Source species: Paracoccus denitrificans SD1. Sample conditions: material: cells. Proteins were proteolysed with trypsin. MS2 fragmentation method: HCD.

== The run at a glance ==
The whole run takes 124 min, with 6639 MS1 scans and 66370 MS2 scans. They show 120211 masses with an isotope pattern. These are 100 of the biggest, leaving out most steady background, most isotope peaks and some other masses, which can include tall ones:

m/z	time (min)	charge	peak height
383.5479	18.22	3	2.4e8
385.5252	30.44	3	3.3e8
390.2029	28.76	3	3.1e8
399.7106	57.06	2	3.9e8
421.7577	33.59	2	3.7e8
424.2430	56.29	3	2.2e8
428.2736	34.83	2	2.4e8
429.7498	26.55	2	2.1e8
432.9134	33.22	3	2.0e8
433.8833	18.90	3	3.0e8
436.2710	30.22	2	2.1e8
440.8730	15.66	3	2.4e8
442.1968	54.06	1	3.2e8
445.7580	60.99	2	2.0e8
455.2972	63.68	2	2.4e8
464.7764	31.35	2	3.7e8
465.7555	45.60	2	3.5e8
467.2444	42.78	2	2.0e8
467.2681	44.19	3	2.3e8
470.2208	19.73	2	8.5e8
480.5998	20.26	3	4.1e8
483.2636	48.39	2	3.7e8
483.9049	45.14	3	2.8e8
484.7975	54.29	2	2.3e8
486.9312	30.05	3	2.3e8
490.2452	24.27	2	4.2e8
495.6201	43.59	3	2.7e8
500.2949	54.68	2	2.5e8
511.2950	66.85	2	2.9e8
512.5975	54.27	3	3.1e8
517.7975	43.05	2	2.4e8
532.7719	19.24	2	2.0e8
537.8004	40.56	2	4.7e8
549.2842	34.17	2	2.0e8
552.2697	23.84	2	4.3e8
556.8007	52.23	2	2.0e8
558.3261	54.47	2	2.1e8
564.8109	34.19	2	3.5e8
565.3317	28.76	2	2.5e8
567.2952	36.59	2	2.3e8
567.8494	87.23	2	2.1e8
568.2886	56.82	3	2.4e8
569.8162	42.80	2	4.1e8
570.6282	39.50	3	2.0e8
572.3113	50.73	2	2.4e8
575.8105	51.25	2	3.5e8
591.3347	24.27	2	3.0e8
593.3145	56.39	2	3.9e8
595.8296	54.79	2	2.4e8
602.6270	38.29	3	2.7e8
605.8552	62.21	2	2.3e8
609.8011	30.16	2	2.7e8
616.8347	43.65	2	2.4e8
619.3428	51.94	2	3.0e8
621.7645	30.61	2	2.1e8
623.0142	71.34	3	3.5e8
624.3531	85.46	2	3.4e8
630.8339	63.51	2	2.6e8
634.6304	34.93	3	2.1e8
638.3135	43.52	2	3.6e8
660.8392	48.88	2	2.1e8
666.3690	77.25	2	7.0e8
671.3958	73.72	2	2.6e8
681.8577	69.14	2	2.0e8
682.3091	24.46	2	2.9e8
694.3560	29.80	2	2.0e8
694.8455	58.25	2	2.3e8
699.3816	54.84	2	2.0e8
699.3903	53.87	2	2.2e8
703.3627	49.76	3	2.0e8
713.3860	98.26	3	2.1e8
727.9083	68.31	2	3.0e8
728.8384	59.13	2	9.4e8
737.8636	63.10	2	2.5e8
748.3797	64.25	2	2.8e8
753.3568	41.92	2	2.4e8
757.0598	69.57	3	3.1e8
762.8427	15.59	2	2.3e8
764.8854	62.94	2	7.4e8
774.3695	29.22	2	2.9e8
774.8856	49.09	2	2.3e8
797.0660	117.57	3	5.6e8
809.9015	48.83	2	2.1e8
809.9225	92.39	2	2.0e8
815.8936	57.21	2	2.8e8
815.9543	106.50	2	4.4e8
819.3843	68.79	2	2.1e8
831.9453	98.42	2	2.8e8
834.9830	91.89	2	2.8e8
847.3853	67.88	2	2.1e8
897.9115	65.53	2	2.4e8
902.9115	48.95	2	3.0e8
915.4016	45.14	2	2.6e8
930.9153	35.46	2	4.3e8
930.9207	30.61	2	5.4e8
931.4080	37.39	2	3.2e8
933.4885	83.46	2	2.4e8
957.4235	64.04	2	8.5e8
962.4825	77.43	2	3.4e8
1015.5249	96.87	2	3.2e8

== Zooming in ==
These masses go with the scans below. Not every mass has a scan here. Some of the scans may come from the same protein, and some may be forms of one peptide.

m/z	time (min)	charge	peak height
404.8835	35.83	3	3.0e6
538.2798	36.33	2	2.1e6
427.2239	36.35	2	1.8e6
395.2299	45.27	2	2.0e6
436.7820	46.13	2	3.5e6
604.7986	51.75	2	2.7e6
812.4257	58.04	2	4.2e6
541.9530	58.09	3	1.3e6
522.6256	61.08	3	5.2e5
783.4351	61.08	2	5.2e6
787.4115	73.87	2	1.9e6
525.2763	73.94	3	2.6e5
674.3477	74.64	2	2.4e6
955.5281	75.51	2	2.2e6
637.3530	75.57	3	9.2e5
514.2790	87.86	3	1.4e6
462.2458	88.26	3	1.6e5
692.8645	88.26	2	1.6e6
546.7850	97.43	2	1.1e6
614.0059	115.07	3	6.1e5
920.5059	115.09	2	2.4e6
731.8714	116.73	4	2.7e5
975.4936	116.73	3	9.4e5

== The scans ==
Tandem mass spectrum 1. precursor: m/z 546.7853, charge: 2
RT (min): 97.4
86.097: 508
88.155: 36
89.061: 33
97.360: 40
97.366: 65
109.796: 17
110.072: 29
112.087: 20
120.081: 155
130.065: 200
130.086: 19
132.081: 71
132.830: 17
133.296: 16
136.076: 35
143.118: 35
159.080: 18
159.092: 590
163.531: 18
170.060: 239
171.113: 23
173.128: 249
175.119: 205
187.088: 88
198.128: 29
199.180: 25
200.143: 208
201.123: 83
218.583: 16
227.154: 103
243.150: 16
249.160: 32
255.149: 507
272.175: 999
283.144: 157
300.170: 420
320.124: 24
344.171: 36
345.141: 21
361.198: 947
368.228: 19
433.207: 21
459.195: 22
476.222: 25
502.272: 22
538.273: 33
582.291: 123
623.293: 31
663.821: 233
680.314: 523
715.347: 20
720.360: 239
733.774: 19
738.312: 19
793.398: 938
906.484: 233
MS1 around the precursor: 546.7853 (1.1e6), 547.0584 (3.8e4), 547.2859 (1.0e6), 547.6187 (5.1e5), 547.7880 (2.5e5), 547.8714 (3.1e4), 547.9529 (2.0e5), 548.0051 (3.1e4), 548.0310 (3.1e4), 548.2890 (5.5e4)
Suggested sequence: WLIGFDWR
Confidence: 99%
From: SRPBCC family protein (Pden_1810, A1B313)
Assignments:
86.097 → immonium L/I
112.087 → immonium R-NH3
120.081 → immonium F
143.118 → internal IG-CO
159.092 → immonium W
171.113 → internal IG
175.119 → y1
272.175 → a2
300.170 → b2
320.124 → internal GFD
344.171 → y2-NH3
361.198 → y2
433.207 → internal IGFD
459.195 → y3-NH3
476.222 → y3
538.273 → precursor-NH3++
623.293 → y4
680.314 → y5
793.398 → y6
906.484 → y7

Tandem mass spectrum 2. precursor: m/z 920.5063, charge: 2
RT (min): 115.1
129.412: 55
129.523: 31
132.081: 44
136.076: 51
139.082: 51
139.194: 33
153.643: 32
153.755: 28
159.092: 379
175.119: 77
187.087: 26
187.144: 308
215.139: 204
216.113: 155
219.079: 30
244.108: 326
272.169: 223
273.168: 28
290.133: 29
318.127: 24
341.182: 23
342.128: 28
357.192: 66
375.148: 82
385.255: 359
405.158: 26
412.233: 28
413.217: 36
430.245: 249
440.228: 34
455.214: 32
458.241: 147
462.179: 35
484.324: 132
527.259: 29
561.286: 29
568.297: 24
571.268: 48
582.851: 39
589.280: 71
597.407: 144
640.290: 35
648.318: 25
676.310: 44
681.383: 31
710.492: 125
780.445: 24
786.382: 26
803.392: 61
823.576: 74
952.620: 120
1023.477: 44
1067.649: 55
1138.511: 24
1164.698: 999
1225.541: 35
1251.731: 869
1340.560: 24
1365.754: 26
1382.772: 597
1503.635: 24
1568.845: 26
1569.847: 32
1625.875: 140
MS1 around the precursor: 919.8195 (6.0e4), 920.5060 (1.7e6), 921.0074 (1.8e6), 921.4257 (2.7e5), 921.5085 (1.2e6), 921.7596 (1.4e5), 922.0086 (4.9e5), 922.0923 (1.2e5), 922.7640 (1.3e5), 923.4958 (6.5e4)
Suggested sequence: TLGWMSPDELLLVLPR
Confidence: 99%
From: Sarcosine oxidase, gamma subunit (Pden_0516, A1AZD4)
Assignments:
159.092 → immonium W
175.119 → y1
187.144 → a2
215.139 → b2
216.113 → internal GW-CO
219.079 → internal MS
244.108 → internal GW
272.169 → y2
290.133 → internal WM-CO
318.127 → internal WM
342.128 → internal PDE
357.192 → internal LGW
375.148 → internal GWM
385.255 → y3
405.158 → internal WMS
430.245 → a4
440.228 → b4-H2O
455.214 → internal PDEL
458.241 → b4
462.179 → internal GWMS
484.324 → y4
561.286 → a5
568.297 → internal PDELL
571.268 → b5-H2O
582.851 → y10++
589.280 → b5
597.407 → y5
648.318 → a6
676.310 → b6
681.383 → internal PDELLL
710.492 → y6
823.576 → y7
952.620 → y8
1067.649 → y9
1164.698 → y10
1251.731 → y11
1365.754 → y12-NH3
1382.772 → y12
1568.845 → b14
1569.847 → b14 M+1
1625.875 → y14

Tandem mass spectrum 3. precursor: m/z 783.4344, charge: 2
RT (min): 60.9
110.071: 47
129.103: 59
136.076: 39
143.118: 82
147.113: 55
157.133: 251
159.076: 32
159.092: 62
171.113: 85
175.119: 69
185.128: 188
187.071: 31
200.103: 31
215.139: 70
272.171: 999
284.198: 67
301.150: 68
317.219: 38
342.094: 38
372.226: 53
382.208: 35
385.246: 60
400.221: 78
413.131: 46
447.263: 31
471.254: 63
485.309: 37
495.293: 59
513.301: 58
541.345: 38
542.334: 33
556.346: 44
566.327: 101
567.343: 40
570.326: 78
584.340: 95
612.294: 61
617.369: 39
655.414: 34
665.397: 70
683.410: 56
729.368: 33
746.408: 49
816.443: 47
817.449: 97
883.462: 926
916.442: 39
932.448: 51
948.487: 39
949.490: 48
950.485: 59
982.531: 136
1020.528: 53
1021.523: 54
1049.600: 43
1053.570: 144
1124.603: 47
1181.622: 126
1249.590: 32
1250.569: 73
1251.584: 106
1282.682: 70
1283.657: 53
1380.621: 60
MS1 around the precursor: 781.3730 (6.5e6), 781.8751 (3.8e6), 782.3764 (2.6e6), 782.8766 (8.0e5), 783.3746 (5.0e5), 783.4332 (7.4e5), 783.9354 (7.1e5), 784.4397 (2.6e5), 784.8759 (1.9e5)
Suggested sequence: GILTGAAVPGTQLDPR
Confidence: 99%
From: Sarcosine oxidase, gamma subunit (Pden_0516, A1AZD4)
Assignments:
143.118 → a2
159.076 → internal TG
171.113 → b2
175.119 → y1
200.103 → internal GAA
215.139 → internal LT
272.171 → y2
284.198 → b3
301.150 → internal TGAA
385.246 → b4
400.221 → internal GTQL
485.309 → a6
495.293 → b6-H2O
513.301 → b6
556.346 → a7
566.327 → b7-H2O
584.340 → b7
655.414 → a8
665.397 → b8-H2O
683.410 → b8
746.408 → y15-NH3++
883.462 → y8
982.531 → y9
1053.570 → y10
1124.603 → y11
1181.622 → y12
1282.682 → y13

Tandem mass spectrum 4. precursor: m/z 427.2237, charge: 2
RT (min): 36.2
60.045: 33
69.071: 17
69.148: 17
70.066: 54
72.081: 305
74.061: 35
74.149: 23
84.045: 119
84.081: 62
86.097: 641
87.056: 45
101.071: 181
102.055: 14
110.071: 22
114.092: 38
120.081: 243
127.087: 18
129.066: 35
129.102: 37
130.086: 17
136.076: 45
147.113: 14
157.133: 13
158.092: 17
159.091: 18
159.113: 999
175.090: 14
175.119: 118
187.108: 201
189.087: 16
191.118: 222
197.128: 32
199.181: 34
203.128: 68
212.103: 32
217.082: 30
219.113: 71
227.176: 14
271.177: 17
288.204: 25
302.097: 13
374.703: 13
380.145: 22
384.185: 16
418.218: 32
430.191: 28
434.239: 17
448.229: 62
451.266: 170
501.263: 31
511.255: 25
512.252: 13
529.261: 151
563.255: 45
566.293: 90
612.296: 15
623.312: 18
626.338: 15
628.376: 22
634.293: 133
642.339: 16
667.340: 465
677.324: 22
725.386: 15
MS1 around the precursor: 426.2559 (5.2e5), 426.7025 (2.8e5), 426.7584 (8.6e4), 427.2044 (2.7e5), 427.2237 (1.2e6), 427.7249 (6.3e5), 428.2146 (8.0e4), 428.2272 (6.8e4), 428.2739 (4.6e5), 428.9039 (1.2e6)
Suggested sequence: SVTDYLR
Confidence: 99%
From: Sarcosine oxidase, gamma subunit (Pden_0516, A1AZD4)
Assignments:
60.045 → a1
72.081 → immonium V
74.061 → immonium T
86.097 → immonium L/I
136.076 → immonium Y
158.092 → y1-NH3
159.113 → a2
175.119 → y1
187.108 → b2
189.087 → internal TD-CO
217.082 → internal TD
271.177 → y2-NH3
288.204 → y2
374.703 → y6-H2O++
380.145 → internal TDY
418.218 → precursor-H2O++
434.239 → y3-NH3
451.266 → y3
566.293 → y4
667.340 → y5

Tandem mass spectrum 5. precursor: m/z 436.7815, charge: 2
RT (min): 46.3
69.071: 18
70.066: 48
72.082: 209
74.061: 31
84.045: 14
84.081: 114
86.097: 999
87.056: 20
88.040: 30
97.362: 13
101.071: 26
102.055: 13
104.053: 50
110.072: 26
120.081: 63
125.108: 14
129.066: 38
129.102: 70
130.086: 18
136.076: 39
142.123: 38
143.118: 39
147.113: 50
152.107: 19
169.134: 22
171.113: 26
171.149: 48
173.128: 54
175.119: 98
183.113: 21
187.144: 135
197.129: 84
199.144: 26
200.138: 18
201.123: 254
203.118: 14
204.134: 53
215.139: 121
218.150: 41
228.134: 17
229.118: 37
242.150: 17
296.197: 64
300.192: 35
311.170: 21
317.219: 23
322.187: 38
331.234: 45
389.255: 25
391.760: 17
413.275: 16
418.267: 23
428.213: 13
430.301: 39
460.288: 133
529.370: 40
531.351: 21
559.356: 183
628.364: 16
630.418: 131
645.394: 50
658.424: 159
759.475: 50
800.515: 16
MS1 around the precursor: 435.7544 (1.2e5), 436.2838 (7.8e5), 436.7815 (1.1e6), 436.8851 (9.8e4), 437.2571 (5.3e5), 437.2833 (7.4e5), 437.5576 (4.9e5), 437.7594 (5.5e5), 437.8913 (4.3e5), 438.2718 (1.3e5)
Suggested sequence: LTVVALTR
Confidence: 99%
From: SRPBCC family protein (Pden_1810, A1B313)
Assignments:
72.082 → immonium V
74.061 → immonium T
86.097 → immonium L/I
143.118 → internal VA-CO
171.113 → internal VA
171.149 → internal VV-CO
173.128 → internal TV-CO
175.119 → y1
183.113 → internal TV-H2O
187.144 → a2
197.129 → b2-H2O
199.144 → internal VV
201.123 → internal TV
215.139 → b2
296.197 → b3-H2O
300.192 → internal TVV
389.255 → y3
413.275 → b4
460.288 → y4
559.356 → y5
658.424 → y6
759.475 → y7
Probably mixed in: DLNLTIGK (2+, m/z 437.26): y1 147.113, y2 204.134, b2 229.118, y3 317.219, y4 418.267, y5 531.351, y6 645.394

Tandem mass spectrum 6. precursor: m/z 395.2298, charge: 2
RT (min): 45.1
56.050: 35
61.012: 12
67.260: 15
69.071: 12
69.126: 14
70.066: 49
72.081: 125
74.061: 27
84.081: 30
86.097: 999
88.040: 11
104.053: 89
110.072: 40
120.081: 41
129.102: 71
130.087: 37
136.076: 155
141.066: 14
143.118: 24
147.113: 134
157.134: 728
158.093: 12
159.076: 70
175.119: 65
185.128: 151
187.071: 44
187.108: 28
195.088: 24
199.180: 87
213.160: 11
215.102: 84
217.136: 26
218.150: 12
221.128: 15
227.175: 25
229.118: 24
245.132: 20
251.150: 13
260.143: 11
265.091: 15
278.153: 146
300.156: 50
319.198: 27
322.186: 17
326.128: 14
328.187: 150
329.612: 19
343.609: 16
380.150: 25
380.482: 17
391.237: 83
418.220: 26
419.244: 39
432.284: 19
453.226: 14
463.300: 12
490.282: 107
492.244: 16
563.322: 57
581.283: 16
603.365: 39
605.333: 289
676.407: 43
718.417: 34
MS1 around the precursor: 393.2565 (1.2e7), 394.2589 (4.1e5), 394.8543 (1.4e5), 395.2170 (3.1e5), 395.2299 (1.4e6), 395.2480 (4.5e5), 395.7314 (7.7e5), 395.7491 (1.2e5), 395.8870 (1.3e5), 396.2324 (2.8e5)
Suggested sequence: ALDVLMK
Confidence: 99%
From: Sarcosine oxidase, gamma subunit (Pden_0516, A1AZD4)
Assignments:
72.081 → immonium V
84.081 → immonium K-NH3
86.097 → immonium L/I
88.040 → immonium D
104.053 → immonium M
129.102 → y1-H2O
130.087 → y1-NH3
147.113 → y1
157.134 → a2
185.128 → b2
187.108 → internal DV-CO
213.160 → internal VL
215.102 → internal DV
217.136 → internal LM-CO
229.118 → internal LD
245.132 → internal LM
260.143 → y2-H2O
278.153 → y2
300.156 → b3
328.187 → internal LDV
391.237 → y3
605.333 → y5
718.417 → y6

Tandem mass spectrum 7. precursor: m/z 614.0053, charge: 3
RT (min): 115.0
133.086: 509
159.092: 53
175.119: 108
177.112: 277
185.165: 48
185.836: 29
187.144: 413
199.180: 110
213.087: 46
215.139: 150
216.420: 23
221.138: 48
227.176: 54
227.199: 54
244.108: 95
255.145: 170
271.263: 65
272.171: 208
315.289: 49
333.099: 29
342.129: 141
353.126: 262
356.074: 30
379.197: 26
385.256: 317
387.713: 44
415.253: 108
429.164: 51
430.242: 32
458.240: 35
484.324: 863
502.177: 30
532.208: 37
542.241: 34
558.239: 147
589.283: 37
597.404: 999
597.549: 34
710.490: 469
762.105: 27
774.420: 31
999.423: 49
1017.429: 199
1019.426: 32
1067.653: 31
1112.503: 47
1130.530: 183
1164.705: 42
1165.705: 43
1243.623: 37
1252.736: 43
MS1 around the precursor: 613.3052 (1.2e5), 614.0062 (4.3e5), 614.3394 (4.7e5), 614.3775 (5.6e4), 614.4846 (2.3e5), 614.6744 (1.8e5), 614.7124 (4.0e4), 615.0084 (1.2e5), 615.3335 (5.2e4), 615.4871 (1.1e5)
Same neutral mass as scan 2, in a different charge state and at about the same time. Recurring here: scan 2's y1, y2, y3, y4, y5, y6, y9 and y10.
Suggested sequence: TLGWMSPDELLLVLPR
Confidence: 99%
From: Sarcosine oxidase, gamma subunit (Pden_0516, A1AZD4)
Assignments:
159.092 → immonium W
175.119 → y1
187.144 → a2
199.180 → internal LL-CO
213.087 → internal PD
215.139 → b2
227.176 → internal LL
244.108 → internal GW
255.145 → y2-NH3
272.171 → y2
342.129 → internal PDE
385.256 → y3
429.164 → internal SPDE
430.242 → a4
458.240 → b4
484.324 → y4
589.283 → b5
597.404 → y5
710.490 → y6
999.423 → b9-H2O
1017.429 → b9
1067.653 → y9
1112.503 → b10-H2O
1130.530 → b10
1164.705 → y10
1165.705 → y10 M+1
1243.623 → b11

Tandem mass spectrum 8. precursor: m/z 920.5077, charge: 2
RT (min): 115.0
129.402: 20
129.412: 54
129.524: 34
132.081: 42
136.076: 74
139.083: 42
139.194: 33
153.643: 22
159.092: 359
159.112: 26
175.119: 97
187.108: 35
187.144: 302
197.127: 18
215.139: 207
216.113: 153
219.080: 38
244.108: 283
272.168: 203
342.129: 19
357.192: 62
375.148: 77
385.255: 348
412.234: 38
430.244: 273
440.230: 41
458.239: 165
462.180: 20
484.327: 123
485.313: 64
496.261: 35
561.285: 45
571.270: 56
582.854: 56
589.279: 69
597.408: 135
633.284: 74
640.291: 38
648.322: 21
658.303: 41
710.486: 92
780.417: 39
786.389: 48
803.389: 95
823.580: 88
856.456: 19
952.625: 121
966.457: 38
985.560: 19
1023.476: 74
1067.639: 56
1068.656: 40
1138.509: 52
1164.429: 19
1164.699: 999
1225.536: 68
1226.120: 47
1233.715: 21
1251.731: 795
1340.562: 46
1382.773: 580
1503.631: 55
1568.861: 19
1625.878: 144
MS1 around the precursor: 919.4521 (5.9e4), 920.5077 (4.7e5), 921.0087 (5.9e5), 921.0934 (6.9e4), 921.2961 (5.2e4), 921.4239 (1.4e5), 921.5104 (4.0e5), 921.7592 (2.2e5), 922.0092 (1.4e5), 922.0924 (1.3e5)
The same precursor as scan 2 and at about the same time. Recurring here: that scan's y7, y8, y9, y10, y10++, y11, y12 and y14.
Suggested sequence: TLGWMSPDELLLVLPR
Confidence: 99%
From: Sarcosine oxidase, gamma subunit (Pden_0516, A1AZD4)
Assignments:
159.092 → immonium W
175.119 → y1
187.144 → a2
197.127 → b2-H2O
215.139 → b2
216.113 → internal GW-CO
219.080 → internal MS
244.108 → internal GW
272.168 → y2
342.129 → internal PDE
357.192 → internal LGW
375.148 → internal GWM
385.255 → y3
430.244 → a4
440.230 → b4-H2O
458.239 → b4
462.180 → internal GWMS
484.327 → y4
561.285 → a5
571.270 → b5-H2O
582.854 → y10++
589.279 → b5
597.408 → y5
658.303 → b6-H2O
710.486 → y6
823.580 → y7
952.625 → y8
1067.639 → y9
1164.699 → y10
1233.715 → y11-H2O
1251.731 → y11
1382.773 → y12
1568.861 → b14
1625.878 → y14

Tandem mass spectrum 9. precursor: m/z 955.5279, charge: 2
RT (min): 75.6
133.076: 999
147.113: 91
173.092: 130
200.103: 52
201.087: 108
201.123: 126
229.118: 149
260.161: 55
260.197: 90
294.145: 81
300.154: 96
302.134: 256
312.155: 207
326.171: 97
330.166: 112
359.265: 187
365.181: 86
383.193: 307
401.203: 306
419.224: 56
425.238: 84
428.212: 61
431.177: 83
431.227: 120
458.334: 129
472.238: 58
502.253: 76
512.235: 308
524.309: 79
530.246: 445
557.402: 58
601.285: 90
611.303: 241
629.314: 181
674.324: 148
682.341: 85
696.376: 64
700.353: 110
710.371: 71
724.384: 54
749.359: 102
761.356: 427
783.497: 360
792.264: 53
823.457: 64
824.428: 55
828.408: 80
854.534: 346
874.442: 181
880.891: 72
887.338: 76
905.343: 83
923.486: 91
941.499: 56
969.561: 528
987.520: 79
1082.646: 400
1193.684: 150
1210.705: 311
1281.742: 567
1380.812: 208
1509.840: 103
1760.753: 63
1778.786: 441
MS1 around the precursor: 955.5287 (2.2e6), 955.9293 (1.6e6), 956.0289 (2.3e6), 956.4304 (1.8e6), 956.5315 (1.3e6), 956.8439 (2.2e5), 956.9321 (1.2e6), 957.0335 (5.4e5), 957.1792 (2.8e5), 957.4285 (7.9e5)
Suggested sequence: EVTAEVAQLDAPEVVVIK
Confidence: 99%
From: SRPBCC family protein (Pden_1810, A1B313)
Assignments:
147.113 → y1
173.092 → internal TA
200.103 → internal AQ
201.087 → internal AE
201.123 → a2
229.118 → b2
260.197 → y2
300.154 → internal AEV
302.134 → internal TAE
312.155 → b3-H2O
326.171 → internal PEV
330.166 → b3
359.265 → y3
383.193 → b4-H2O
401.203 → b4
425.238 → internal PEVV
428.212 → internal EVAQ
458.334 → y4
502.253 → a5
512.235 → b5-H2O
524.309 → internal PEVVV
530.246 → b5
557.402 → y5
611.303 → b6-H2O
629.314 → b6
682.341 → b7-H2O
700.353 → b7
783.497 → y7
828.408 → b8
854.534 → y8
923.486 → b9-H2O
941.499 → b9
969.561 → y9
1082.646 → y10
1193.684 → y11-NH3
1210.705 → y11
1281.742 → y12
1380.812 → y13
1509.840 → y14

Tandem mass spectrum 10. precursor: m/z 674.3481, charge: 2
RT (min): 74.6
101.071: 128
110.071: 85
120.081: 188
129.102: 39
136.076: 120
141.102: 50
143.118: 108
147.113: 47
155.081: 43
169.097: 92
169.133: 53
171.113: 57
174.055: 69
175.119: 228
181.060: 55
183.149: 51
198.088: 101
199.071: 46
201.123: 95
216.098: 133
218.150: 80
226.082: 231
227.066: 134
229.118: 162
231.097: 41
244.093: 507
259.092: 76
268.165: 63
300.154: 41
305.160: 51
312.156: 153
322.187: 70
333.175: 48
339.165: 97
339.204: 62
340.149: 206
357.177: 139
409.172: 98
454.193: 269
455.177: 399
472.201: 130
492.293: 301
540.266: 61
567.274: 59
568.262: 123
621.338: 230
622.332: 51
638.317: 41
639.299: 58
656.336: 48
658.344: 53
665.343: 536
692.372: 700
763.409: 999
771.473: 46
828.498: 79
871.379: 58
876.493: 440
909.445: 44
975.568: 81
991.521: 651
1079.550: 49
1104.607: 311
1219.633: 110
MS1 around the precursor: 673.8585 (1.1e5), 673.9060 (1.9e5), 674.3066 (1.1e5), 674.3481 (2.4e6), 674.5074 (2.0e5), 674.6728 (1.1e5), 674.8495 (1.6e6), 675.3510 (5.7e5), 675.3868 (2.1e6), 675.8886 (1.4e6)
Suggested sequence: QDIDLAAEGLFR
Confidence: 99%
From: SRPBCC family protein (Pden_1810, A1B313)
Assignments:
101.071 → a1
120.081 → immonium F
143.118 → internal GL-CO
171.113 → internal GL
175.119 → y1
201.123 → internal DI-CO
216.098 → a2
226.082 → b2-H2O
227.066 → b2-NH3
229.118 → internal DI
244.093 → b2
300.154 → internal DLA
305.160 → y2-NH3
322.187 → y2
339.165 → b3-H2O
340.149 → b3-NH3
357.177 → b3
454.193 → b4-H2O
455.177 → b4-NH3
472.201 → b4
492.293 → y4
567.274 → b5-H2O
568.262 → b5-NH3
621.338 → y5
638.317 → b6-H2O
639.299 → b6-NH3
665.343 → precursor-H2O++
692.372 → y6
763.409 → y7
876.493 → y8
991.521 → y9
1104.607 → y10
1219.633 → y11

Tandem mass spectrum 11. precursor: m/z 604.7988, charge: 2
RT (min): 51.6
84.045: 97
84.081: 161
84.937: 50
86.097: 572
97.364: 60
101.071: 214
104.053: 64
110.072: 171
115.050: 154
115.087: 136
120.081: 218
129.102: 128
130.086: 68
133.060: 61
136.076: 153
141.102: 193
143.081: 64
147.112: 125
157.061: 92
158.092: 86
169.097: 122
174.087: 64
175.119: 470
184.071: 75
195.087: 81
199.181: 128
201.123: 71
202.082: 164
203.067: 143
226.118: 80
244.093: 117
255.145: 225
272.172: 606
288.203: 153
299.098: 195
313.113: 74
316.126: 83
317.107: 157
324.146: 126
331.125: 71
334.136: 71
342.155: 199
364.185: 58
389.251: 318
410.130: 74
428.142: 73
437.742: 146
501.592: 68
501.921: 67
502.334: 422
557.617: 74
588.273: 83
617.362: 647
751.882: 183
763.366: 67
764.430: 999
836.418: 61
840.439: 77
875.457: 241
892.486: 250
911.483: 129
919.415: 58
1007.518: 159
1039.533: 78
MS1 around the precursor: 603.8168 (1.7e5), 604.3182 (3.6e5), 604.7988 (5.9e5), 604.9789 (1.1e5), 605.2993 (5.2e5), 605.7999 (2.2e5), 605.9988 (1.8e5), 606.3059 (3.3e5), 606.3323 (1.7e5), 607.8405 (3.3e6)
Suggested sequence: GGSDQFDLTIR
Confidence: 99%
From: SRPBCC family protein (Pden_1810, A1B313)
Assignments:
84.045 → immonium Q-NH3
86.097 → immonium L/I
101.071 → immonium Q
115.050 → b2
120.081 → immonium F
158.092 → y1-NH3
174.087 → a3
175.119 → y1
184.071 → b3-H2O
202.082 → b3
203.067 → internal SD
244.093 → internal DQ
288.203 → y2
299.098 → b4-H2O
313.113 → internal SDQ-H2O
317.107 → b4
331.125 → internal SDQ
389.251 → y3
428.142 → b5-NH3
437.742 → y7-H2O++
502.334 → y4
617.362 → y5
764.430 → y6
875.457 → y7-NH3
892.486 → y7
1007.518 → y8

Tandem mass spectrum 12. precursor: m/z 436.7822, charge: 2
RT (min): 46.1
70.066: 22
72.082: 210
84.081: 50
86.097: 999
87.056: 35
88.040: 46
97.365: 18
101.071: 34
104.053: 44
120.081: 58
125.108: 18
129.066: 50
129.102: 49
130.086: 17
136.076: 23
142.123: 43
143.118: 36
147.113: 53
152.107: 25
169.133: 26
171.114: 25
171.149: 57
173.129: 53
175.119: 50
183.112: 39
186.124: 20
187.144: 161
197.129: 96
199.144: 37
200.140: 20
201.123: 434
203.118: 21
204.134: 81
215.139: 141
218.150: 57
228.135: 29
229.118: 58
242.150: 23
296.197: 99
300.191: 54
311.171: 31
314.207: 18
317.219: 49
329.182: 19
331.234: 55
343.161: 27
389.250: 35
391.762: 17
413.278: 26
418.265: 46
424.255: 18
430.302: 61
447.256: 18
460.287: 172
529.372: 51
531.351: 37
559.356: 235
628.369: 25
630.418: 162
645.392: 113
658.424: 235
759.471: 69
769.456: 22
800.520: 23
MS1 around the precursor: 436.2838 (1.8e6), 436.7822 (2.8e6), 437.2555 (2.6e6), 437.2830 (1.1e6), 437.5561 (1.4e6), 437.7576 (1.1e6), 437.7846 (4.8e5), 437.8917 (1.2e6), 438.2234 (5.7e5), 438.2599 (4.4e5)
The same precursor as scan 5 and at about the same time. The peaks in common include that scan's b2, b4, y1, y3, y4, y5, y6 and y7.
Suggested sequence: LTVVALTR
Confidence: 99%
From: SRPBCC family protein (Pden_1810, A1B313)
Assignments:
72.082 → immonium V
86.097 → immonium L/I
143.118 → internal VA-CO
171.114 → internal VA
171.149 → internal VV-CO
173.129 → internal TV-CO
175.119 → y1
183.112 → internal TV-H2O
187.144 → a2
197.129 → b2-H2O
199.144 → internal VV
201.123 → internal TV
215.139 → b2
296.197 → b3-H2O
300.191 → internal TVV
314.207 → b3
389.250 → y3
413.278 → b4
460.287 → y4
559.356 → y5
658.424 → y6
759.471 → y7
Probably mixed in: DLNLTIGK (2+, m/z 437.26): y1 147.113, y2 204.134, b2 229.118, y3 317.219, b3 343.161, y4 418.265, y5 531.351, y6 645.392

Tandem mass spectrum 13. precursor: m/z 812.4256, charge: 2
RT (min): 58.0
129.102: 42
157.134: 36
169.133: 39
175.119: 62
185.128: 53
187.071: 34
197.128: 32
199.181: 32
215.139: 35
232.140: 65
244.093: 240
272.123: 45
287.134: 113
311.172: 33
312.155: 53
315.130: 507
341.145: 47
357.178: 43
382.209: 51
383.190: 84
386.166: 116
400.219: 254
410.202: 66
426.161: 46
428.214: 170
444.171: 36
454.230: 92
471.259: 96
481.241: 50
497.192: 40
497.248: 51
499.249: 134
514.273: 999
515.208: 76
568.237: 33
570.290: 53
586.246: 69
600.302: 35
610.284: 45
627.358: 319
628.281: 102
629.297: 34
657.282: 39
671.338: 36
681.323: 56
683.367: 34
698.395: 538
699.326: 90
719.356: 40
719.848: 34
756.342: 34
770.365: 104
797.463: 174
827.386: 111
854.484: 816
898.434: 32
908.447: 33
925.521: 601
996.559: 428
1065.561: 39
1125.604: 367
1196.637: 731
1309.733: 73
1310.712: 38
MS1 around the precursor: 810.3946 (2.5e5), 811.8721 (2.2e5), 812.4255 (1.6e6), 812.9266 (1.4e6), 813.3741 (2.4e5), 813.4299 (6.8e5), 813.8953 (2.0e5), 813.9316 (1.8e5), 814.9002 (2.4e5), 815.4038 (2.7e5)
Suggested sequence: AGDAIAEAAGVALPGQGR
Confidence: 99%
From: Sarcosine oxidase, gamma subunit (Pden_0516, A1AZD4)
Assignments:
157.134 → internal AI-CO
175.119 → y1
185.128 → internal AI
187.071 → internal DA
232.140 → y2
244.093 → b3
272.123 → internal AEA
287.134 → a4
315.130 → b4
357.178 → internal GDAI
400.219 → a5
410.202 → b5-H2O
428.214 → b5
471.259 → a6
481.241 → b6-H2O
497.248 → y5-NH3
499.249 → b6
514.273 → y5
610.284 → b7-H2O
627.358 → y6
671.338 → a8
681.323 → b8-H2O
698.395 → y7
699.326 → b8
770.365 → b9
797.463 → y8
827.386 → b10
854.484 → y9
908.447 → b11-H2O
925.521 → y10
996.559 → y11
1125.604 → y12
1196.637 → y13
1309.733 → y14

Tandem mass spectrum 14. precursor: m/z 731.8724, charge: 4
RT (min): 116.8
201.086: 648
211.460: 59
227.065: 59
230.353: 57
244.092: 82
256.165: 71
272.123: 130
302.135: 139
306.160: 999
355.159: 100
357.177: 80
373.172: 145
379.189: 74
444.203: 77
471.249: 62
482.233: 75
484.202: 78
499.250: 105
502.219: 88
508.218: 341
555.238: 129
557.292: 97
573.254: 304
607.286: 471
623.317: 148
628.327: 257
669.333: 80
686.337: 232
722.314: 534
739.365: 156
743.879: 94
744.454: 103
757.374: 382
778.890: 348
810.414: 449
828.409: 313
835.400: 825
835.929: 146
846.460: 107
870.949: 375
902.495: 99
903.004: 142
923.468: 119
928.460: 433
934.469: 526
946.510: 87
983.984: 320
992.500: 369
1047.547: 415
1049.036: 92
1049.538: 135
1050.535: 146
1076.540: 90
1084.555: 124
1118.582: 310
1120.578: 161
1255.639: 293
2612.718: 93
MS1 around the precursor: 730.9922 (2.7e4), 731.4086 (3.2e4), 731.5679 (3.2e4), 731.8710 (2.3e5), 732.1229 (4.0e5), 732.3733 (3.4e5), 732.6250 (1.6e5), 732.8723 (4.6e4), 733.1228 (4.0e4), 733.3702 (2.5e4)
Suggested sequence: AETAEALAALQDALATEHALVLDVSDMR
Confidence: 99%
From: Sarcosine oxidase, gamma subunit (Pden_0516, A1AZD4)
Assignments:
201.086 → b2
244.092 → internal QD
256.165 → internal ALA
272.123 → internal AEA
302.135 → b3
306.160 → y2
355.159 → b4-H2O
357.177 → internal LQD
373.172 → b4
484.202 → b5-H2O
502.219 → b5
508.218 → y4
555.238 → b6-H2O
557.292 → y15+++
573.254 → b6
607.286 → y5
628.327 → y11++
686.337 → b7
722.314 → y6
739.365 → b8-H2O
757.374 → b8
778.890 → y14++
828.409 → b9
835.400 → y7
870.949 → y16++
928.460 → y17++
934.469 → y8
983.984 → y18-NH3++
992.500 → y18++
1047.547 → y9
1049.036 → y19++
1049.538 → y19++ M+1
1084.555 → y20++
1118.582 → y10

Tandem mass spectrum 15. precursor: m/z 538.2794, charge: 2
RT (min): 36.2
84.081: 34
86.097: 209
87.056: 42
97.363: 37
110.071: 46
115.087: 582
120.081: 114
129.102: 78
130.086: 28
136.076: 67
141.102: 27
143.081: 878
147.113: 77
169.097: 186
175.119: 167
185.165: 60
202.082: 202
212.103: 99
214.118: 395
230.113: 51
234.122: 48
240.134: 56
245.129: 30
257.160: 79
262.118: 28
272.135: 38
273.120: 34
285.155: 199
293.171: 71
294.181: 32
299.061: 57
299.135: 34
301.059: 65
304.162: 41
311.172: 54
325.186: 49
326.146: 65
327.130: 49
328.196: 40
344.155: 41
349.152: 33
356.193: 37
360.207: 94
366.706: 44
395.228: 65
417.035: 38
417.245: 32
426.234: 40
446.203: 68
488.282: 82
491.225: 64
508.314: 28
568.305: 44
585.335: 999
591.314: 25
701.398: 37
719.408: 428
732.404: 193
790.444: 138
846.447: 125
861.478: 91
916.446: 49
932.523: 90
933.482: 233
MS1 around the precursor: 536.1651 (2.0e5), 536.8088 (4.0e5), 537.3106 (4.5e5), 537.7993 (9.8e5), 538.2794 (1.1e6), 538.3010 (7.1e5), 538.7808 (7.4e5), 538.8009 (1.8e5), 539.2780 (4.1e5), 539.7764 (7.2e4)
Suggested sequence: AASNFPAIER
Confidence: 99%
From: SRPBCC family protein (Pden_1810, A1B313)
Assignments:
86.097 → immonium L/I
87.056 → immonium N
115.087 → a2
120.081 → immonium F
141.102 → internal PA-CO
143.081 → b2
169.097 → internal PA
175.119 → y1
202.082 → internal SN
212.103 → b3-H2O
230.113 → b3
234.122 → internal NF-CO
245.129 → internal FP
262.118 → internal NF
273.120 → internal ASN
293.171 → y5++
304.162 → y2
326.146 → b4-H2O
327.130 → b4-NH3
344.155 → b4
349.152 → internal SNF
366.706 → y6++
417.245 → y3
446.203 → internal SNFP
488.282 → y4
491.225 → b5
568.305 → y5-NH3
585.335 → y5
732.404 → y6
846.447 → y7
916.446 → y8-NH3
933.482 → y8
Probably mixed in: AAAAAPNLTFK (2+, m/z 537.80): y1 147.113, b3 214.118, b4 285.155, y2 294.181, b5 356.193, y3 395.228, y4 508.314, y6 719.408, y7 790.444, y8 861.478, y9 932.523

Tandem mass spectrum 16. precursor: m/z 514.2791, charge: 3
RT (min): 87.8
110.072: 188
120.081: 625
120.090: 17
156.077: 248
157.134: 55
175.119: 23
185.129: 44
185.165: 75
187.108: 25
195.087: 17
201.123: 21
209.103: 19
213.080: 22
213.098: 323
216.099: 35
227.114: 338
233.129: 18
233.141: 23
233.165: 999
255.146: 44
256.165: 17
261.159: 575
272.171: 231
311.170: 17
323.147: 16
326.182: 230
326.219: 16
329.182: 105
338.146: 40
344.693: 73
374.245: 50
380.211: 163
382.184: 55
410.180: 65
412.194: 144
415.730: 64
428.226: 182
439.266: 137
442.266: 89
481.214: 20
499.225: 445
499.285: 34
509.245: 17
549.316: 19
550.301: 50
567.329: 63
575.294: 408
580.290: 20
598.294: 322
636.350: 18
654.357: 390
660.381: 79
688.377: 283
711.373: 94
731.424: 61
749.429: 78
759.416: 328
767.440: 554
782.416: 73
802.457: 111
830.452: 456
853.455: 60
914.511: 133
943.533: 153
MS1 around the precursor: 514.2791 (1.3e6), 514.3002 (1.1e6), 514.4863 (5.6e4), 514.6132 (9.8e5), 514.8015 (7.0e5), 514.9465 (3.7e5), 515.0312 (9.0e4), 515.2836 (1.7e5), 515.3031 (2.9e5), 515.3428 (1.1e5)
Suggested sequence: RVGDFIAALVSGQHA
Confidence: 99%
From: SRPBCC family protein (Pden_1810, A1B313)
Assignments:
110.072 → immonium H
120.081 → b2-NH3++
157.134 → internal IA-CO
185.129 → internal IA
187.108 → internal VS
209.103 → y2-H2O
227.114 → y2
256.165 → internal IAA
323.147 → internal GQH
338.146 → y3-NH3
344.693 → b6++
380.211 → b7++
410.180 → internal SGQH
412.194 → y4
415.730 → b8++
428.226 → b4
481.214 → y5-H2O
499.225 → y5
575.294 → b5
580.290 → y6-H2O
598.294 → y6
660.381 → a6
688.377 → b6
711.373 → y7
731.424 → a7
759.416 → b7
782.416 → y8
802.457 → a8
830.452 → b8
853.455 → y9
943.533 → b9
Probably mixed in: LFLSQILGH (2+, m/z 514.30): y1 156.077, y2 213.098, b2 261.159, y3 326.182, b3 374.245, y4 439.266, y5 567.329, y6 654.357, y7 767.440, y8 914.511

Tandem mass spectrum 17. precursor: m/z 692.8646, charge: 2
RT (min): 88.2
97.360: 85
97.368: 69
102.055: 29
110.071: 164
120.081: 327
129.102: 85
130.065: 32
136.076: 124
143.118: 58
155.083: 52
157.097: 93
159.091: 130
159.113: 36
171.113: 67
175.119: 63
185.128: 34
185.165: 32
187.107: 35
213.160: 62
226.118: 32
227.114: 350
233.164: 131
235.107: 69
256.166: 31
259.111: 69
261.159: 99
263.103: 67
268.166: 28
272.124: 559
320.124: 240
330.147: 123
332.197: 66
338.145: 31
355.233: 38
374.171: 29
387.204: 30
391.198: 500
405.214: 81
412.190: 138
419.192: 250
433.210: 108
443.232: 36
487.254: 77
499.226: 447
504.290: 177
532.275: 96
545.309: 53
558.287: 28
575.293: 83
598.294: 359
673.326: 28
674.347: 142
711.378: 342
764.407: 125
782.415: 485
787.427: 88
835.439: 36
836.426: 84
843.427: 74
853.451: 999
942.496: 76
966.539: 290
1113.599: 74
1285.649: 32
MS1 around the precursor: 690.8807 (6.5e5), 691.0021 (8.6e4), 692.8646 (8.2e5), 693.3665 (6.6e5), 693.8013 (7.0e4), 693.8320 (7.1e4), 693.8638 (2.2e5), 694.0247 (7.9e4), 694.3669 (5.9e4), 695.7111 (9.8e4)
Relative to scan 16, the neutral mass is about 156.10 Da lighter. The peaks in common include that scan's y2, y4, y5, y6, y7, y8 and y9. Moved by the same mass: scan 16's b4 to 272.124 (b3 here), b5 to 419.192 (b4 here), b6 to 532.275 (b5 here), b8 to 674.347 (b7 here), b9 to 787.427 (b8 here).
Suggested sequence: VGDFIAALVSGQHA
Confidence: 99%
From: SRPBCC family protein (Pden_1810, A1B313)
Assignments:
110.071 → immonium H
120.081 → immonium F
129.102 → a2
157.097 → b2
159.113 → internal VS-CO
185.128 → internal IA
185.165 → internal LV-CO
187.107 → internal VS
213.160 → internal LV
227.114 → y2
233.164 → internal FI-CO
235.107 → internal DF-CO
256.166 → internal IAA
261.159 → internal FI
263.103 → internal DF
272.124 → b3
320.124 → internal GDF
332.197 → internal FIA
338.145 → y3-NH3
355.233 → internal AALV
391.198 → a4
412.190 → y4
419.192 → b4
433.210 → internal GDFI
499.226 → y5
532.275 → b5
598.294 → y6
674.347 → b7
711.378 → y7
764.407 → y8-H2O
782.415 → y8
787.427 → b8
835.439 → y9-H2O
836.426 → y9-NH3
853.451 → y9
966.539 → y10
1113.599 → y11
1285.649 → y13

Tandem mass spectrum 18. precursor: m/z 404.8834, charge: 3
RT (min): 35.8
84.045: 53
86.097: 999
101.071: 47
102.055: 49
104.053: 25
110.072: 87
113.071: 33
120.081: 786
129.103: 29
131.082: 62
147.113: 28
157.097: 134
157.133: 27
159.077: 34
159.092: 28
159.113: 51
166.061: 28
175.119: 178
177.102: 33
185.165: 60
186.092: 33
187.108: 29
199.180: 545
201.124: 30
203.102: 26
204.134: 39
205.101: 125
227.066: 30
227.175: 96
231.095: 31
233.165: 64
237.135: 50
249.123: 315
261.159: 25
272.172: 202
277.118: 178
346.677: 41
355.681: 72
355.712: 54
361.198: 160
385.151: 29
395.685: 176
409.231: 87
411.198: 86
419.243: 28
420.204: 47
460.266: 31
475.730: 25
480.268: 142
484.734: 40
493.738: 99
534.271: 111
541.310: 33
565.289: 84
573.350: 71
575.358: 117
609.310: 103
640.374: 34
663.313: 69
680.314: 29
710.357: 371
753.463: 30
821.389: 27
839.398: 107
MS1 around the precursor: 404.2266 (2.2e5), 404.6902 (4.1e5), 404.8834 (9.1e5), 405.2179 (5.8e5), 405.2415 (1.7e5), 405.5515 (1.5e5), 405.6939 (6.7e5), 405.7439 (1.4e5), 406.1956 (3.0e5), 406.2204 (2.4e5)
Suggested sequence: LIFETEAHPR
Confidence: 99%
From: SRPBCC family protein (Pden_1810, A1B313)
Assignments:
84.045 → immonium E-H2O
86.097 → immonium L/I
102.055 → immonium E
110.072 → immonium H
120.081 → immonium F
175.119 → y1
199.180 → a2
203.102 → internal ET-CO
227.175 → b2
231.095 → internal ET
233.165 → internal IF-CO
249.123 → internal FE-CO
261.159 → internal IF
272.172 → y2
277.118 → internal FE
346.677 → y6-H2O++
355.681 → y6++
409.231 → y3
411.198 → y7-H2O++
420.204 → y7++
480.268 → y4
484.734 → y8-H2O++
493.738 → y8++
609.310 → y5
710.357 → y6
821.389 → y7-H2O
839.398 → y7

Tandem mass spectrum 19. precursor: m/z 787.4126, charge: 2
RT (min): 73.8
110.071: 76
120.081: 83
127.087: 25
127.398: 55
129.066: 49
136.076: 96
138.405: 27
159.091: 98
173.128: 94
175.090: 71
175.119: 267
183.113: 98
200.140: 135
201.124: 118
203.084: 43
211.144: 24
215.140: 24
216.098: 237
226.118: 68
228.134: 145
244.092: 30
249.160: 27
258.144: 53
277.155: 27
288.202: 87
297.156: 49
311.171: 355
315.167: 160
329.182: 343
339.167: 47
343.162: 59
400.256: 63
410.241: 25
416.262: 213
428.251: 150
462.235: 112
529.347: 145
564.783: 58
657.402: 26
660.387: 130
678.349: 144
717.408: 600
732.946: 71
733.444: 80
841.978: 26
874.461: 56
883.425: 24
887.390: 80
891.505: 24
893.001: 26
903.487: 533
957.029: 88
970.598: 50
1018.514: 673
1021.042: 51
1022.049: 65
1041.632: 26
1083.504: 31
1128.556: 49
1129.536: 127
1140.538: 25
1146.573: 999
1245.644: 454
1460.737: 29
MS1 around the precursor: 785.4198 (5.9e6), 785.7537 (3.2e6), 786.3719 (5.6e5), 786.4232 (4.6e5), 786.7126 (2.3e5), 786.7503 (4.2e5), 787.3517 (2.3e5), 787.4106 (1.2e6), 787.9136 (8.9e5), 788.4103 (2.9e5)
Suggested sequence: ISQVQDWGMIQIR
Confidence: 99%
From: Sarcosine oxidase, gamma subunit (Pden_0516, A1AZD4)
Assignments:
159.091 → immonium W
173.128 → a2
175.119 → y1
183.113 → b2-H2O
200.140 → internal QV-CO
201.124 → b2
216.098 → internal SQ
228.134 → internal QV
244.092 → internal QD
288.202 → y2
297.156 → internal SQV-H2O
311.171 → b3-H2O
315.167 → internal SQV
329.182 → b3
343.162 → internal VQD
400.256 → a4
410.241 → b4-H2O
416.262 → y3
428.251 → b4
529.347 → y4
564.783 → y9-H2O++
660.387 → y5
678.349 → y11-H2O++
717.408 → y6
903.487 → y7
1018.514 → y8
1128.556 → y9-H2O
1146.573 → y9
1245.644 → y10
1460.737 → y12

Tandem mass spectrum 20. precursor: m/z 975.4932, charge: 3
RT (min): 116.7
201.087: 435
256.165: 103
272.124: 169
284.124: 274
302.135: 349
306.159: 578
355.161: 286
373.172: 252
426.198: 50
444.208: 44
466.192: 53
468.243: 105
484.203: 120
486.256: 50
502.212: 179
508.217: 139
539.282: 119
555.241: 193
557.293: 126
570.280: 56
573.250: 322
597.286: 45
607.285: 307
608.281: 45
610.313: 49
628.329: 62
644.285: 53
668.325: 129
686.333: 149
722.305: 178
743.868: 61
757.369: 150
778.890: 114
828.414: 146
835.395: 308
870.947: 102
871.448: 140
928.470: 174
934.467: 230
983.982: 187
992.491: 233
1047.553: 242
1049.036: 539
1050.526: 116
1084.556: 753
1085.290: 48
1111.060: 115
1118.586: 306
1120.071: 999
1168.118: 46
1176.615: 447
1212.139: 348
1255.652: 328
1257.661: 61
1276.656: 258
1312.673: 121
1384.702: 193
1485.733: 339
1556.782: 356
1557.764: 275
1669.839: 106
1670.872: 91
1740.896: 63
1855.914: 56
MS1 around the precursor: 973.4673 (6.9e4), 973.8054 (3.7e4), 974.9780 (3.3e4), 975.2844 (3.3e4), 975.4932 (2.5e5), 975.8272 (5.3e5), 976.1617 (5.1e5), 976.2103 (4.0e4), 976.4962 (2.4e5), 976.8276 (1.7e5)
The same neutral mass as scan 14, at another charge and at about the same time. Shared peaks include that scan's y10, y11++, y14++, y16++, y17++, y18++, y19++ and y20++.
Suggested sequence: AETAEALAALQDALATEHALVLDVSDMR
Confidence: 99%
From: Sarcosine oxidase, gamma subunit (Pden_0516, A1AZD4)
Assignments:
201.087 → b2
256.165 → internal ALA
272.124 → internal AEA
284.124 → b3-H2O
302.135 → b3
306.159 → y2
355.161 → b4-H2O
373.172 → b4
484.203 → b5-H2O
502.212 → b5
508.217 → y4
555.241 → b6-H2O
573.250 → b6
607.285 → y5
628.329 → y11++
668.325 → b7-H2O
686.333 → b7
722.305 → y6
757.369 → b8
778.890 → y14++
828.414 → b9
835.395 → y7
870.947 → y16++
871.448 → y16++ M+1
928.470 → y17++
934.467 → y8
983.982 → y18-NH3++
992.491 → y18++
1047.553 → y9
1049.036 → y19++
1084.556 → y20++
1111.060 → y21-H2O++
1118.586 → y10
1120.071 → y21++
1168.118 → y22-NH3++
1176.615 → y22++
1212.139 → y23++
1255.652 → y11
1276.656 → y24++
1384.702 → y12
1485.733 → y13
1556.782 → y14
1669.839 → b17
1740.896 → y16
1855.914 → y17

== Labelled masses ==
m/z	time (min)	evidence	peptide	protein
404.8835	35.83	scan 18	LIFETEAHPR	SRPBCC family protein (A1B313)
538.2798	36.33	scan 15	AASNFPAIER	SRPBCC family protein (A1B313)
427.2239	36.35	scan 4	SVTDYLR	Sarcosine oxidase, gamma subunit (A1AZD4)
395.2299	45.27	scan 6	ALDVLMK	Sarcosine oxidase, gamma subunit (A1AZD4)
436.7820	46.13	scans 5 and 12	LTVVALTR	SRPBCC family protein (A1B313)
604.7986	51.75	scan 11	GGSDQFDLTIR	SRPBCC family protein (A1B313)
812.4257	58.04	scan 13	AGDAIAEAAGVALPGQGR	Sarcosine oxidase, gamma subunit (A1AZD4)
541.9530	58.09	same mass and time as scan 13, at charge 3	AGDAIAEAAGVALPGQGR	Sarcosine oxidase, gamma subunit (A1AZD4)
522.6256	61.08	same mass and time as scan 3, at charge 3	GILTGAAVPGTQLDPR	Sarcosine oxidase, gamma subunit (A1AZD4)
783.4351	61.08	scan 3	GILTGAAVPGTQLDPR	Sarcosine oxidase, gamma subunit (A1AZD4)
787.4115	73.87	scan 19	ISQVQDWGMIQIR	Sarcosine oxidase, gamma subunit (A1AZD4)
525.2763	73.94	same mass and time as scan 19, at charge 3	ISQVQDWGMIQIR	Sarcosine oxidase, gamma subunit (A1AZD4)
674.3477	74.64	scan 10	QDIDLAAEGLFR	SRPBCC family protein (A1B313)
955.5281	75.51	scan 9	EVTAEVAQLDAPEVVVIK	SRPBCC family protein (A1B313)
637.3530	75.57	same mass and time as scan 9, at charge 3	EVTAEVAQLDAPEVVVIK	SRPBCC family protein (A1B313)
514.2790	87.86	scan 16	RVGDFIAALVSGQHA	SRPBCC family protein (A1B313)
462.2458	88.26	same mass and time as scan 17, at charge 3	VGDFIAALVSGQHA	SRPBCC family protein (A1B313)
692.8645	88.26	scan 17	VGDFIAALVSGQHA	SRPBCC family protein (A1B313)
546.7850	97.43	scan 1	WLIGFDWR	SRPBCC family protein (A1B313)
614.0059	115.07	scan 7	TLGWMSPDELLLVLPR	Sarcosine oxidase, gamma subunit (A1AZD4)
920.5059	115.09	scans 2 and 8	TLGWMSPDELLLVLPR	Sarcosine oxidase, gamma subunit (A1AZD4)
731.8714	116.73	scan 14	AETAEALAALQDALATEHALVLDVSDMR	Sarcosine oxidase, gamma subunit (A1AZD4)
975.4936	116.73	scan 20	AETAEALAALQDALATEHALVLDVSDMR	Sarcosine oxidase, gamma subunit (A1AZD4)

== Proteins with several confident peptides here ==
- Scans 1, 5, 9, 10, 11, 12, 15, 16, 17 and 18: 9 peptides of SRPBCC family protein (Pden_1810, A1B313). These scans cover residues 7-28, 52-59, 64-100, 105-114 and 139-153 of its 153 residues.
- Scans 2, 3, 4, 6, 7, 8, 13, 14, 19 and 20: 7 peptides of Sarcosine oxidase, gamma subunit (Pden_0516, A1AZD4). These scans cover residues 8-20, 26-43, 51-94, 104-110 and 150-172 of its 172 residues.